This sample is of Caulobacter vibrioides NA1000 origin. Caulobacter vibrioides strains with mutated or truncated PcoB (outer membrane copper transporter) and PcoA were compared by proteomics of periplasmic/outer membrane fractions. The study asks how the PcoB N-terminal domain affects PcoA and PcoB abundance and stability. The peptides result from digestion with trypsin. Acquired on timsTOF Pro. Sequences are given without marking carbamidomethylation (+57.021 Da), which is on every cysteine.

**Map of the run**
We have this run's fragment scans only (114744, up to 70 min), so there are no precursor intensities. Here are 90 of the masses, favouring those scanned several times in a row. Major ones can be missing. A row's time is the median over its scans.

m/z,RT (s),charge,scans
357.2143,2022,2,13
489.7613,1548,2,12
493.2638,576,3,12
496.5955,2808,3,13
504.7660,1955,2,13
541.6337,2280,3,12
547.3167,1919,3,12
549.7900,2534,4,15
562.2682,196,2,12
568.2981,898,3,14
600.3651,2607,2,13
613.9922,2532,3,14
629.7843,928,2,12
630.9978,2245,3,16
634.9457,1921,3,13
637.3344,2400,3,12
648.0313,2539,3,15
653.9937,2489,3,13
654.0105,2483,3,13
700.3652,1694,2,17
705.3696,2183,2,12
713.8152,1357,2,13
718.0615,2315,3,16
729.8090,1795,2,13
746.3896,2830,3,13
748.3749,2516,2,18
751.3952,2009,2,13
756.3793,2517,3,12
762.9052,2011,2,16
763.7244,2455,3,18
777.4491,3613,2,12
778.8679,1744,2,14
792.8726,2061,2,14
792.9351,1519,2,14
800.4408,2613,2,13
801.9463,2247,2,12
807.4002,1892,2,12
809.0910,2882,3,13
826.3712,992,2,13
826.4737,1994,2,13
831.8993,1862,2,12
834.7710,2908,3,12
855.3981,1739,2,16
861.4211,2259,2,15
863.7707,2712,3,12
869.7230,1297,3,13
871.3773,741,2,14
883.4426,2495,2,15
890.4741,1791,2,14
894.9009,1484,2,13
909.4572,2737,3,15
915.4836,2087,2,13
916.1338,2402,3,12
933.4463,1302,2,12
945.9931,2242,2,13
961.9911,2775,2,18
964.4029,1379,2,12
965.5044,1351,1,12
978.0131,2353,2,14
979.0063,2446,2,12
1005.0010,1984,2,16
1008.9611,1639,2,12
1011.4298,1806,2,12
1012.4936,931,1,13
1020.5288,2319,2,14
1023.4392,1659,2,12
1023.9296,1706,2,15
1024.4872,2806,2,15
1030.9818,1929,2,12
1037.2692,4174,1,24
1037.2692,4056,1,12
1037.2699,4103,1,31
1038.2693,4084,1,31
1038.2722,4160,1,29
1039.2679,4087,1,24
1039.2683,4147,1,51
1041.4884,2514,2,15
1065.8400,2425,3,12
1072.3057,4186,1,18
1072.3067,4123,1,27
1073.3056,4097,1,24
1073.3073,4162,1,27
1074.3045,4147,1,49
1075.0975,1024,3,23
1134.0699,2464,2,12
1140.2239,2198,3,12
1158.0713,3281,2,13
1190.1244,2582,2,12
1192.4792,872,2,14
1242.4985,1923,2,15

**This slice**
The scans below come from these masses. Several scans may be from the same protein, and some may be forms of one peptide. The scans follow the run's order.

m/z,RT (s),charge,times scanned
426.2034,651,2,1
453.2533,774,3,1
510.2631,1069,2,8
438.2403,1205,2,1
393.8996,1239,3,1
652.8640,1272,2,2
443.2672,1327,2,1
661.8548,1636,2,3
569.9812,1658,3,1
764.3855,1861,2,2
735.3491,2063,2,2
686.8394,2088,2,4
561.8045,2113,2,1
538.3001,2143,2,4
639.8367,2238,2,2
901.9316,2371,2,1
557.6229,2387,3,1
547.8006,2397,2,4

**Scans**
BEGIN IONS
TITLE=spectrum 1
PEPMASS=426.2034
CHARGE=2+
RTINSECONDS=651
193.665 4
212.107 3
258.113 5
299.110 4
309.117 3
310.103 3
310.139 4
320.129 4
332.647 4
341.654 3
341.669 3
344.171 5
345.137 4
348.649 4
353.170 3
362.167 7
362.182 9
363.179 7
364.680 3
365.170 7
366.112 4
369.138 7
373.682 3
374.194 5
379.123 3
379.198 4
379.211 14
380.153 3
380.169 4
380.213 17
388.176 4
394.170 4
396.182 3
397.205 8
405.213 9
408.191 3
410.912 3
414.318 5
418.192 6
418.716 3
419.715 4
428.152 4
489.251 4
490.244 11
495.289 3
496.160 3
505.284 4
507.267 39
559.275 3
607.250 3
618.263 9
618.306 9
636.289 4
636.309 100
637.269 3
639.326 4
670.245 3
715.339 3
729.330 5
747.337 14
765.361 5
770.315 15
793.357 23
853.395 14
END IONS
Peptide: SQEQFGR (probable)
From: TetR-family transcriptional regulator (CCNA_03832, A0A0H3CE71)
Interpreted peaks: 310.139 = y5-NH3++ | 345.137 = b3 | 362.182 = y3-NH3 | 373.682 = y6-H2O++ | 379.211 = y3 | 490.244 = y4-NH3 | 507.267 = y4 | 618.306 = y5-H2O | 636.309 = y5 | 747.337 = y6-NH3

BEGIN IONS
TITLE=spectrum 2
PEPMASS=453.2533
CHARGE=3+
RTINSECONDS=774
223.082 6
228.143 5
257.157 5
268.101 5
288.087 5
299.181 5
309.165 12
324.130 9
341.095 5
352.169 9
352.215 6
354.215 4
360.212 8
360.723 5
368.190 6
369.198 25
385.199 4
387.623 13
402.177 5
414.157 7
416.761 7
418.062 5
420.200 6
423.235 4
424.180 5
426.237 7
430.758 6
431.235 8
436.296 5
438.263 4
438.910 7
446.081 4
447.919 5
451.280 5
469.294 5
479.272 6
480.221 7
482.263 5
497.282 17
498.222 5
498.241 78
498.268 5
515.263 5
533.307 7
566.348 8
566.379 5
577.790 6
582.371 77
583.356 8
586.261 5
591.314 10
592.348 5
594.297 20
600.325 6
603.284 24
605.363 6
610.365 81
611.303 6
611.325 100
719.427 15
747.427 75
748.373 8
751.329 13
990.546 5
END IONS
Peptide: AARPTLHLEHGR (secure)
From: Cell division ATP-binding protein FtsE (ftsE, A0A0H3CBQ9)
Interpreted peaks: 228.143 = int AR | 299.181 = b3 | 324.130 = int EHG | 352.169 = y3-NH3 | 369.198 = y3 | 430.758 = b8++ | 431.235 = y7++ | 479.272 = b5-H2O | 497.282 = b5 | 498.241 = y4 | 582.371 = a6 | 594.297 = y5-NH3 | 610.365 = b6 | 611.325 = y5 | 719.427 = a7 | 747.427 = b7

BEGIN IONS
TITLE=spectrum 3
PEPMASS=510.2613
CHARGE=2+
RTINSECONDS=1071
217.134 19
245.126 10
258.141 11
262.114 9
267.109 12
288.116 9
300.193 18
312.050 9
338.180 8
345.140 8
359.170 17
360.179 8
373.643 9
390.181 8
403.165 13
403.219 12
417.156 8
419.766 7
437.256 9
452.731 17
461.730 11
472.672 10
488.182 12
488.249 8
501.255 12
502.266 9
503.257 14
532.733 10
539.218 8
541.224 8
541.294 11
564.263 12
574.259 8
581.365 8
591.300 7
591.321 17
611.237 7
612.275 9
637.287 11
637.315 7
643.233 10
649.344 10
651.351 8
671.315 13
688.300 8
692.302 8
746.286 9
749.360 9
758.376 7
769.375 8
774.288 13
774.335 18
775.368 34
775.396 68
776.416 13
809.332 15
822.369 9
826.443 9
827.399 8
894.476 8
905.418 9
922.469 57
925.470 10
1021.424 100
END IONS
Peptide: PFNAGSAEVK (secure)
From: N-acetyl-glucosamine/N-acetyl-chitin oligosaccharide outer membrane transporter nagA (nagA, A0A0H3C6W8)
Interpreted peaks: 217.134 = a2 | 245.126 = b2 | 258.141 = y5-H2O++ | 288.116 = int SAE | 345.140 = int GSAE | 359.170 = b3 | 452.731 = y9-H2O++ | 461.730 = y9++ | 501.255 = parent-H2O++ | 574.259 = b6 | 758.376 = y8-NH3 | 774.335 = b8 | 775.396 = y8 | 905.418 = y9-NH3 | 922.469 = y9

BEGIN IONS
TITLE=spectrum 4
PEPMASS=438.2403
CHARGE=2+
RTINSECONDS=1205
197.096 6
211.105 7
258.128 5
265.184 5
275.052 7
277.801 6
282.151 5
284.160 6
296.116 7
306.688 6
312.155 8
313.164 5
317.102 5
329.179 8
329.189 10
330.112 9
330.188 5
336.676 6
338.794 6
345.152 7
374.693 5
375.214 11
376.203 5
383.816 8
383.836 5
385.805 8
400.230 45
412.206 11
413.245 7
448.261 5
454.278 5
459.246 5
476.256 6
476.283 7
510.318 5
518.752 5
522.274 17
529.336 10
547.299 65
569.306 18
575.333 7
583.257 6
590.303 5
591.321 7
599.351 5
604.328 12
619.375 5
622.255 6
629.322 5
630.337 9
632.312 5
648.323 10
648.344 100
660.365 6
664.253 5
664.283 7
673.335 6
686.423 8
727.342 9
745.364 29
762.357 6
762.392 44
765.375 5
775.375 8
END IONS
Peptide: LASGFD[-18.0106]RK (outside chance)
From: Endonuclease/exonuclease/phosphatase family protein (CCNA_01656, A0A0H3C8H1), if the peptide is right
Interpreted peaks: 329.179 = b4 | 400.230 = y3 | 476.256 = b5 | 547.299 = y4 | 604.328 = y5 | 673.335 = y6-H2O | 745.364 = y7-NH3 | 762.392 = y7

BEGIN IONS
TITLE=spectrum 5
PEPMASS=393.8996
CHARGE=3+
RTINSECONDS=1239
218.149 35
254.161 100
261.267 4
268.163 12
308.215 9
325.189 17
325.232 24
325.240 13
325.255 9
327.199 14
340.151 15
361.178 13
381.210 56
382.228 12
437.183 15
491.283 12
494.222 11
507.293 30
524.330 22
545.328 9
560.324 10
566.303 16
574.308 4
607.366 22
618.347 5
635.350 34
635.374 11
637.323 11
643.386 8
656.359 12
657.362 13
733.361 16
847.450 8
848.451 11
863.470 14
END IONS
Peptide: PRVPGQIDVAK (probable)
From: TetR-family transcriptional regulator (CCNA_03832, A0A0H3CE71)
Interpreted peaks: 218.149 = y2 | 254.161 = b2 | 325.232 = a3 | 545.328 = y5 | 656.359 = y6-NH3 | 863.470 = b8

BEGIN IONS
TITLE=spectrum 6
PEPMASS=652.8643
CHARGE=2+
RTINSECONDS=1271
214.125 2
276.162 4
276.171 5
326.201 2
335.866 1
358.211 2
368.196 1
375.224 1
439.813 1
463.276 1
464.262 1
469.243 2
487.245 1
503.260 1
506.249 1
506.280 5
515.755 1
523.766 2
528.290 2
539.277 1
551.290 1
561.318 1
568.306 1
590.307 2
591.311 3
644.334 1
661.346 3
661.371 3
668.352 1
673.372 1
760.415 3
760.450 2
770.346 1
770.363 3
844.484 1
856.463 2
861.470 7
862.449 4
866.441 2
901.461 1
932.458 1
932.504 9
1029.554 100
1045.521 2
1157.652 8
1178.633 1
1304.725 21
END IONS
Peptide: FKPATVAQSDLK (secure)
From: Endonuclease/exonuclease/phosphatase family protein (CCNA_01656, A0A0H3C8H1)
Interpreted peaks: 276.171 = b2 | 358.211 = b7++ | 375.224 = y3 | 506.280 = y10-H2O++ | 528.290 = b5-NH3 | 568.306 = int PATVAQ | 590.307 = y5 | 644.334 = y6-NH3 | 661.346 = y6 | 760.415 = y7 | 861.470 = y8 | 932.504 = y9 | 1029.554 = y10 | 1045.521 = b10 | 1157.652 = y11 | 1304.725 = parent

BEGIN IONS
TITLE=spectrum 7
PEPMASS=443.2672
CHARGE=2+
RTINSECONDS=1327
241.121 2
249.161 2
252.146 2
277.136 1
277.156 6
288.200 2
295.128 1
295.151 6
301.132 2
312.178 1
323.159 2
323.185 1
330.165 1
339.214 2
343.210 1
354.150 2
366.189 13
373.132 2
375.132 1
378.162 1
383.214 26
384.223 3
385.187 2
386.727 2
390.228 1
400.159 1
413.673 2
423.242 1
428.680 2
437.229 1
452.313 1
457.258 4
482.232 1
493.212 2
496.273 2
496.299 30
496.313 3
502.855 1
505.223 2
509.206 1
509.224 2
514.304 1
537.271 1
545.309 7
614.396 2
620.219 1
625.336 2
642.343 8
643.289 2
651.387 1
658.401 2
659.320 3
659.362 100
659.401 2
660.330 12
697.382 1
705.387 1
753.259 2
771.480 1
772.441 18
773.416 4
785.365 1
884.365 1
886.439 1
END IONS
Peptide: LIYLAHR (secure)
From: Cell division ATP-binding protein FtsE (ftsE, A0A0H3CBQ9)
Interpreted peaks: 249.161 = int IY-CO | 277.156 = int IY | 295.151 = y2-NH3 | 312.178 = y2 | 366.189 = y3-NH3 | 383.214 = y3 | 386.727 = y6++ | 496.299 = y4 | 659.362 = y5 | 772.441 = y6

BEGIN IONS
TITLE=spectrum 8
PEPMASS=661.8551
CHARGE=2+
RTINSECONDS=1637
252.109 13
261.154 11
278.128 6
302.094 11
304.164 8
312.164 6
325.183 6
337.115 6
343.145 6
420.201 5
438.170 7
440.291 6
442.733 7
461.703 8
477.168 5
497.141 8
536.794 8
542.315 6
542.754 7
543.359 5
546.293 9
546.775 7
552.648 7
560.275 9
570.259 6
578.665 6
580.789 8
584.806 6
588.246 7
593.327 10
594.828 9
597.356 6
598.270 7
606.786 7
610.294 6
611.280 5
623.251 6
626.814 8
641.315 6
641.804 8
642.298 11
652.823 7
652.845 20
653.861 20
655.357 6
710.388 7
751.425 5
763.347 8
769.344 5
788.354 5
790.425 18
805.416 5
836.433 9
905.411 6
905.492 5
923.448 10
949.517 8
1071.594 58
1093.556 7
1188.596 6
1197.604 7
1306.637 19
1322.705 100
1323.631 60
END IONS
Peptide: HNPAIMQTLAAR (probable)
From: Anhydro-N-acetylmuramic acid kinase (anmK, Q9A757)
Interpreted peaks: 252.109 = b2 | 420.201 = b4 | 584.806 = y11-NH3++ | 593.327 = y11++ | 652.845 = parent-H2O++ | 790.425 = y7 | 1071.594 = y10 | 1322.705 = parent

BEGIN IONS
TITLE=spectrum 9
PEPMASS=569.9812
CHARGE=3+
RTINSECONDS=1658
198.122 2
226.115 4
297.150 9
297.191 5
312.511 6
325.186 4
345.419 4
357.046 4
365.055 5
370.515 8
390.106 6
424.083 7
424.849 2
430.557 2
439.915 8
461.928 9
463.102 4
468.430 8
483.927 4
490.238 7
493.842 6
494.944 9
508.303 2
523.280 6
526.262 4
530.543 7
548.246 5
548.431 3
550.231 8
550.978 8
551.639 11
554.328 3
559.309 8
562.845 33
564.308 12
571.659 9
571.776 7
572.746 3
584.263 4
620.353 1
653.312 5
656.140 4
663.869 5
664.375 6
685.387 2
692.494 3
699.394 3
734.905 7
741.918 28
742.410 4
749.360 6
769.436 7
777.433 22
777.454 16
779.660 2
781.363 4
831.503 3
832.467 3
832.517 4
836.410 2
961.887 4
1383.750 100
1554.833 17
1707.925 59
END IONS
Peptide: GPAVGSDHRPIVVTFR (probable)
From: Endonuclease/exonuclease/phosphatase family protein (CCNA_01656, A0A0H3C8H1)
Interpreted peaks: 198.122 = a3 | 226.115 = b3 | 297.191 = a4 | 325.186 = b4 | 494.944 = y13+++ | 550.978 = y15+++ | 554.328 = y9-NH3++ | 562.845 = y9++ | 564.308 = parent-NH3+++ | 584.263 = b7 | 620.353 = y10++ | 663.869 = y11++ | 664.375 = y11++ isotope | 741.918 = y13++ | 777.433 = y14++ | 831.503 = y7 | 1383.750 = y12 | 1707.925 = parent

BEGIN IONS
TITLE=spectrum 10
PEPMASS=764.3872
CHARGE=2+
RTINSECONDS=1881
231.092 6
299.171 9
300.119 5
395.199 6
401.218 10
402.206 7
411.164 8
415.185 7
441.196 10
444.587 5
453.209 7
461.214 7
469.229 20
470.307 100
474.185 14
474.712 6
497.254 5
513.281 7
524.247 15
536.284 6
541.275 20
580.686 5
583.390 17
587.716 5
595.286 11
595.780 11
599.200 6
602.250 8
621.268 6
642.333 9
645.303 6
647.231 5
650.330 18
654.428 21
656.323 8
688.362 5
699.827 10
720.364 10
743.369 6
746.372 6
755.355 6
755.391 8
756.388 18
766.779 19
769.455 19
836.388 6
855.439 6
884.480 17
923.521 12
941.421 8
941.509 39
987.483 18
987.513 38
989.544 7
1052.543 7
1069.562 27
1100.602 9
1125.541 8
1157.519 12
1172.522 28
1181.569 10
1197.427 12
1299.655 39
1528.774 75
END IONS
Peptide: IDTEQGDDALPVVR (secure)
From: Cell division ATP-binding protein FtsE (ftsE, A0A0H3CBQ9)
Interpreted peaks: 441.196 = b4-H2O | 470.307 = y4 | 474.185 = int DTEQ | 583.390 = y5 | 650.330 = y12++ | 654.428 = y6 | 769.455 = y7 | 884.480 = y8 | 941.509 = y9 | 1052.543 = y10-NH3 | 1069.562 = y10 | 1181.569 = y11-NH3 | 1299.655 = y12

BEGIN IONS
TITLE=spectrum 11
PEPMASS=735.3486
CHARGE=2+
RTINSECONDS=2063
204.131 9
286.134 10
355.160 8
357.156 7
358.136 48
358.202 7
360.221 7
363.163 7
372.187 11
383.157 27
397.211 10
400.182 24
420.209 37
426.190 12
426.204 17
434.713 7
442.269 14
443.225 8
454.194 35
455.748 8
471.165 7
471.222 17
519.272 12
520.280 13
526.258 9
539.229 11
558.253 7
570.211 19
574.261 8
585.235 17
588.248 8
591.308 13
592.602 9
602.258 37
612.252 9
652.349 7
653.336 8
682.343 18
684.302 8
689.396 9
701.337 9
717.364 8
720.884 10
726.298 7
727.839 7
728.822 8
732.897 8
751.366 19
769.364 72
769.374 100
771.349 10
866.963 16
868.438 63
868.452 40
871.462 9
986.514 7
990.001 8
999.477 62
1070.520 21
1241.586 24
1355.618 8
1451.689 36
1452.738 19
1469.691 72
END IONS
Peptide: IDGNAMVSYVESGK (secure)
From: N-acetyl-glucosamine/N-acetyl-chitin oligosaccharide outer membrane transporter nagA (nagA, A0A0H3C6W8)
Interpreted peaks: 204.131 = y2 | 286.134 = b3 | 358.136 = int DGNA | 372.187 = a4 | 383.157 = b4-NH3 | 400.182 = b4 | 420.209 = y4 | 426.204 = y8-NH3++ | 443.225 = a5 | 454.194 = b5-NH3 | 471.222 = b5 | 519.272 = y5 | 574.261 = a6 | 585.235 = b6-NH3 | 602.258 = b6 | 682.343 = y6 | 684.302 = b7-NH3 | 701.337 = b7 | 751.366 = y7-H2O | 769.374 = y7 | 771.349 = b8-NH3 | 868.438 = y8 | 999.477 = y9 | 1070.520 = y10 | 1241.586 = y12 | 1469.691 = parent

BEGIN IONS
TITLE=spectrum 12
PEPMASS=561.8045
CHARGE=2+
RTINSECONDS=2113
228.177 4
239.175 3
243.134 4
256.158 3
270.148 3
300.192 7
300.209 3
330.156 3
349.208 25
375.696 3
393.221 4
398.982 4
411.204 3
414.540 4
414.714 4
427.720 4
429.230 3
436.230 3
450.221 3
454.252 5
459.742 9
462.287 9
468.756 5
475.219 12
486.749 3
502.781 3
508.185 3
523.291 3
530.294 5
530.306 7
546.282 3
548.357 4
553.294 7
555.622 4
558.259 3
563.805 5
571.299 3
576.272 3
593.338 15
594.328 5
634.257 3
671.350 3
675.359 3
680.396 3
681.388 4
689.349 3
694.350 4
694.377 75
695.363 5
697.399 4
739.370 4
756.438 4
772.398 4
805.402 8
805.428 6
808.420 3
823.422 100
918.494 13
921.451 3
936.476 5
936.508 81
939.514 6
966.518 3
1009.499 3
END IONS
Peptide: SVLETMITTK (secure)
From: TetR-family transcriptional regulator (CCNA_03832, A0A0H3CE71)
Interpreted peaks: 243.134 = int LE | 300.192 = b3 | 349.208 = y3 | 429.230 = b4 | 462.287 = y4 | 468.756 = y8++ | 475.219 = int LETM | 553.294 = parent-NH3++ | 593.338 = y5 | 694.377 = y6 | 805.402 = y7-H2O | 823.422 = y7 | 918.494 = y8-H2O | 936.508 = y8

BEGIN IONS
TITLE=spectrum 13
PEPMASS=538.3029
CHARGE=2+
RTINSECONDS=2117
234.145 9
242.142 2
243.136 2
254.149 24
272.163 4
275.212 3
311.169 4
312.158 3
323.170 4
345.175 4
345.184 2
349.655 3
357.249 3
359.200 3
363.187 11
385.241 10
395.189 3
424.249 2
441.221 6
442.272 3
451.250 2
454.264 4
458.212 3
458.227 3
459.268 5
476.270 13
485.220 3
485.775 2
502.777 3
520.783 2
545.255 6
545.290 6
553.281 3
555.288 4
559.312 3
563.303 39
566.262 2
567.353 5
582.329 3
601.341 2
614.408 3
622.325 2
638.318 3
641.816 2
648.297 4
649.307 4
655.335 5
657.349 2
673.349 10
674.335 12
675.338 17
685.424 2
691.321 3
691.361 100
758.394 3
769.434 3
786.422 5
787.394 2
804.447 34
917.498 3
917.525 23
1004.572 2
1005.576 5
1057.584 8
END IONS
Peptide: ASLLQSIESK (secure)
From: N-acetyl-glucosamine/N-acetyl-chitin oligosaccharide outer membrane transporter nagA (nagA, A0A0H3C6W8)
Interpreted peaks: 234.145 = y2 | 254.149 = b3-H2O | 272.163 = b3 | 345.175 = y3-H2O | 357.249 = a4 | 363.187 = y3 | 385.241 = b4 | 458.227 = int QSIE | 459.268 = y8++ | 476.270 = y4 | 545.290 = y5-H2O | 563.303 = y5 | 582.329 = b6-H2O | 673.349 = y6-H2O | 674.335 = y6-NH3 | 691.361 = y6 | 804.447 = y7 | 917.525 = y8 | 1004.572 = y9

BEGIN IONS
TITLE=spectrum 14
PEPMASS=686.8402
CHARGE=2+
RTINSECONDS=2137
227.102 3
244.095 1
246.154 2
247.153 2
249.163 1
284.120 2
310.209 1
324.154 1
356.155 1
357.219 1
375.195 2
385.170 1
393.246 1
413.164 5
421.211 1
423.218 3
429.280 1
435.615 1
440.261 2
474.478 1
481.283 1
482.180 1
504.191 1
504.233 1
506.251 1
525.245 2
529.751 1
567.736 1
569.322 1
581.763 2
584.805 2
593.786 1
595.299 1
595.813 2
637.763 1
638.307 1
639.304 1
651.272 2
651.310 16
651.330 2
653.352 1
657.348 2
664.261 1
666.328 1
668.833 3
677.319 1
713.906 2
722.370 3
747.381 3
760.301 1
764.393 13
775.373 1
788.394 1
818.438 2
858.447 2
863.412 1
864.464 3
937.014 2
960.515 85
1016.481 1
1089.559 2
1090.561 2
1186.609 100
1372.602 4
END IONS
Peptide: GEPEPVIFEEAR (secure)
From: Anhydro-N-acetylmuramic acid kinase (anmK, Q9A757)
Interpreted peaks: 227.102 = int EP | 246.154 = y2 | 284.120 = b3 | 310.209 = int PVI | 324.154 = int PEP | 375.195 = y3 | 385.170 = a4 | 413.164 = b4 | 504.233 = y4 | 584.805 = y10-H2O++ | 651.310 = y5 | 722.370 = b7 | 747.381 = y6-NH3 | 764.393 = y6 | 960.515 = y8 | 1089.559 = y9 | 1090.561 = y9 isotope | 1186.609 = y10

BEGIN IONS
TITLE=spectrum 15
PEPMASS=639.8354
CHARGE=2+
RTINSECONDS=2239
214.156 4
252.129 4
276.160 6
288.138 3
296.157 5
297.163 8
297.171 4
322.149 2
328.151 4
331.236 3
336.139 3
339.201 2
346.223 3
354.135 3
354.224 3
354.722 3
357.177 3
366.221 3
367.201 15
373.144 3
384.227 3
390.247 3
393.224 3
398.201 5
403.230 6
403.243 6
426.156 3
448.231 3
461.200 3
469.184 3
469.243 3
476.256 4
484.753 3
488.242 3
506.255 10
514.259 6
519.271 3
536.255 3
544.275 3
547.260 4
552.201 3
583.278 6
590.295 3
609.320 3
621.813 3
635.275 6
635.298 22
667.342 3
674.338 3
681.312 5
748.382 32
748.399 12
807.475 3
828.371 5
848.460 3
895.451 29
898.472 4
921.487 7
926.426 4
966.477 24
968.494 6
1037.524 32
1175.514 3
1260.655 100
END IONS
Peptide: QLAAFLETETR (secure)
From: TetR-family transcriptional regulator (CCNA_03832, A0A0H3CE71)
Interpreted peaks: 214.156 = a2 | 296.157 = b3-NH3 | 367.201 = b4-NH3 | 384.227 = b4 | 448.231 = y7++ | 488.242 = y4-H2O | 506.255 = y4 | 514.259 = b5-NH3 | 519.271 = y9++ | 635.298 = y5 | 748.382 = y6 | 895.451 = y7 | 966.477 = y8 | 1037.524 = y9

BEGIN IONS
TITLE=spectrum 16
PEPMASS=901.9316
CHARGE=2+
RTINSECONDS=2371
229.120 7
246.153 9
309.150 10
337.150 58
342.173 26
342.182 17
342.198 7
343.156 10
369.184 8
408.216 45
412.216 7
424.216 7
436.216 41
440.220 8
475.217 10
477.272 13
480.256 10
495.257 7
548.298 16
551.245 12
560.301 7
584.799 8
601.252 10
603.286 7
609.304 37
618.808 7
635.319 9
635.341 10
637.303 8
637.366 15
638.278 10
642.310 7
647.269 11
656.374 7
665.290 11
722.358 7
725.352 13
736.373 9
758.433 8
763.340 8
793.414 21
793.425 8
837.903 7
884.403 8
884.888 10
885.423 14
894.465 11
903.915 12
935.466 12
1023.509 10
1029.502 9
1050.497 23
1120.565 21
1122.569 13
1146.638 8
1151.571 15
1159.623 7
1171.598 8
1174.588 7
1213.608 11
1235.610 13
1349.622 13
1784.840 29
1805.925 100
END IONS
Peptide: EPGAVDNPTEALEAYAR (probable)
From: TetR-family transcriptional regulator (CCNA_03832, A0A0H3CE71)
Interpreted peaks: 246.153 = y2 | 337.150 = b4-H2O | 436.216 = b5-H2O | 480.256 = y4 | 551.245 = b6-H2O | 609.304 = y5 | 665.290 = b7-H2O | 763.340 = b8-NH3 | 793.425 = y7 | 1023.509 = y9 | 1120.565 = y10 | 1349.622 = y12

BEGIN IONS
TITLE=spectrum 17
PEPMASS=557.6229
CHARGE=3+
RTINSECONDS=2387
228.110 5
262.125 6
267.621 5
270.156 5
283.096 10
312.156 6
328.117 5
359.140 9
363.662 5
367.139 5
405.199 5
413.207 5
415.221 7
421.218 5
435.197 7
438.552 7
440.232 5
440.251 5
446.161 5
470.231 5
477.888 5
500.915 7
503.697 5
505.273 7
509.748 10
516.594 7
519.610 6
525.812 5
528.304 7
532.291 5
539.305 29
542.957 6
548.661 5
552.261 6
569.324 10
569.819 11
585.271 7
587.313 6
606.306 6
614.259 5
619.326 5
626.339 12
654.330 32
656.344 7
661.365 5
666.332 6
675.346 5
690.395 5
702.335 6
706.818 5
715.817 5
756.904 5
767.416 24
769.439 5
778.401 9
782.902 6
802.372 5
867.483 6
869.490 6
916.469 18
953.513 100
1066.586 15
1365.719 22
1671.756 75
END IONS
Peptide: ASFNNALSVLDVQHR (secure)
From: N-acetyl-glucosamine/N-acetyl-chitin oligosaccharide outer membrane transporter nagA (nagA, A0A0H3C6W8)
Interpreted peaks: 270.156 = y4++ | 415.221 = int SVLD | 440.232 = y3 | 539.305 = y4 | 569.324 = y10++ | 626.339 = y11++ | 654.330 = y5 | 756.904 = y13++ | 767.416 = y6 | 953.513 = y8 | 1066.586 = y9 | 1365.719 = y12

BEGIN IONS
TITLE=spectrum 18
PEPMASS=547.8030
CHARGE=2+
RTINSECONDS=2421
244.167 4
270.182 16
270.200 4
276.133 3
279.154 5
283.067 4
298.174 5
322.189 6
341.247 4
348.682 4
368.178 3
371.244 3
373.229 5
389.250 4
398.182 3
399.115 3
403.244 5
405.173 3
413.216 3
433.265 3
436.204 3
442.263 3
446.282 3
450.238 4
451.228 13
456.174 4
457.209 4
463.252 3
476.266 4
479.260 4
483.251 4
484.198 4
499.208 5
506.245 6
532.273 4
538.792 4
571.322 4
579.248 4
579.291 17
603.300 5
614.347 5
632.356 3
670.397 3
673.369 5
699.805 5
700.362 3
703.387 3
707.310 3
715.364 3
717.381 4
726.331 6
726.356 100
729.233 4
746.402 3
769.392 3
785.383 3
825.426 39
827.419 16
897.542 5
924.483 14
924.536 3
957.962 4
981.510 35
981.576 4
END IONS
Peptide: IGVVFQEFR (secure)
From: Cell division ATP-binding protein FtsE (ftsE, A0A0H3CBQ9)
Interpreted peaks: 270.182 = b3 | 276.133 = int FQ | 322.189 = y2 | 405.173 = int FQE | 413.216 = y6++ | 451.228 = y3 | 538.792 = parent-H2O++ | 579.291 = y4 | 726.356 = y5 | 825.426 = y6 | 924.483 = y7 | 981.510 = y8

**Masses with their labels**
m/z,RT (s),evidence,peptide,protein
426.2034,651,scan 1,SQEQFGR,TetR-family transcriptional regulator (A0A0H3CE71)
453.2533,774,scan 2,AARPTLHLEHGR,ftsE
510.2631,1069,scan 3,PFNAGSAEVK,nagA
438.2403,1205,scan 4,LASGFD[-18.0106]RK (only a guess),"Endonuclease/exonuclease/phosphatase family protein (A0A0H3C8H1), if the peptide is right"
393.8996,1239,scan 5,PRVPGQIDVAK,TetR-family transcriptional regulator (A0A0H3CE71)
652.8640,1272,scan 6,FKPATVAQSDLK,Endonuclease/exonuclease/phosphatase family protein (A0A0H3C8H1)
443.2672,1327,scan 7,LIYLAHR,ftsE
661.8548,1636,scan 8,HNPAIMQTLAAR,anmK
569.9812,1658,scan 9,GPAVGSDHRPIVVTFR,Endonuclease/exonuclease/phosphatase family protein (A0A0H3C8H1)
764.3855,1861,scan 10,IDTEQGDDALPVVR,ftsE
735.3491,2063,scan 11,IDGNAMVSYVESGK,nagA
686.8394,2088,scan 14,GEPEPVIFEEAR,anmK
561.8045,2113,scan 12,SVLETMITTK,TetR-family transcriptional regulator (A0A0H3CE71)
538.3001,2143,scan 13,ASLLQSIESK,nagA
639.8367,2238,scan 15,QLAAFLETETR,TetR-family transcriptional regulator (A0A0H3CE71)
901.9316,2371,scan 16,EPGAVDNPTEALEAYAR,TetR-family transcriptional regulator (A0A0H3CE71)
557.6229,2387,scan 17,ASFNNALSVLDVQHR,nagA
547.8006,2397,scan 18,IGVVFQEFR,ftsE

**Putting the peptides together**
- Scans 1, 5, 12, 15 and 16: 5 peptides of TetR-family transcriptional regulator (CCNA_03832, A0A0H3CE71). These scans cover residues 2-12, 75-101, 134-144 and 181-187 of its 202 residues.
- Scans 2, 7, 10 and 18: 4 peptides of Cell division ATP-binding protein FtsE (ftsE, A0A0H3CBQ9). These scans cover residues 3-16, 60-66, 94-102 and 216-227 of its 235 residues.
- Scans 3, 11, 13 and 17: 4 peptides of N-acetyl-glucosamine/N-acetyl-chitin oligosaccharide outer membrane transporter nagA (nagA, A0A0H3C6W8). These scans cover residues 43-52, 348-362, 531-544 and 744-753 of its 889 residues.
- Scans 6 and 9: 2 peptides of Endonuclease/exonuclease/phosphatase family protein (CCNA_01656, A0A0H3C8H1). These scans cover residues 97-108 and 308-323 of its 325 residues. Scan 4 may belong here too.
- Scans 8 and 14: 2 peptides of Anhydro-N-acetylmuramic acid kinase (anmK, Q9A757). These scans cover residues 59-70 and 301-312 of its 371 residues.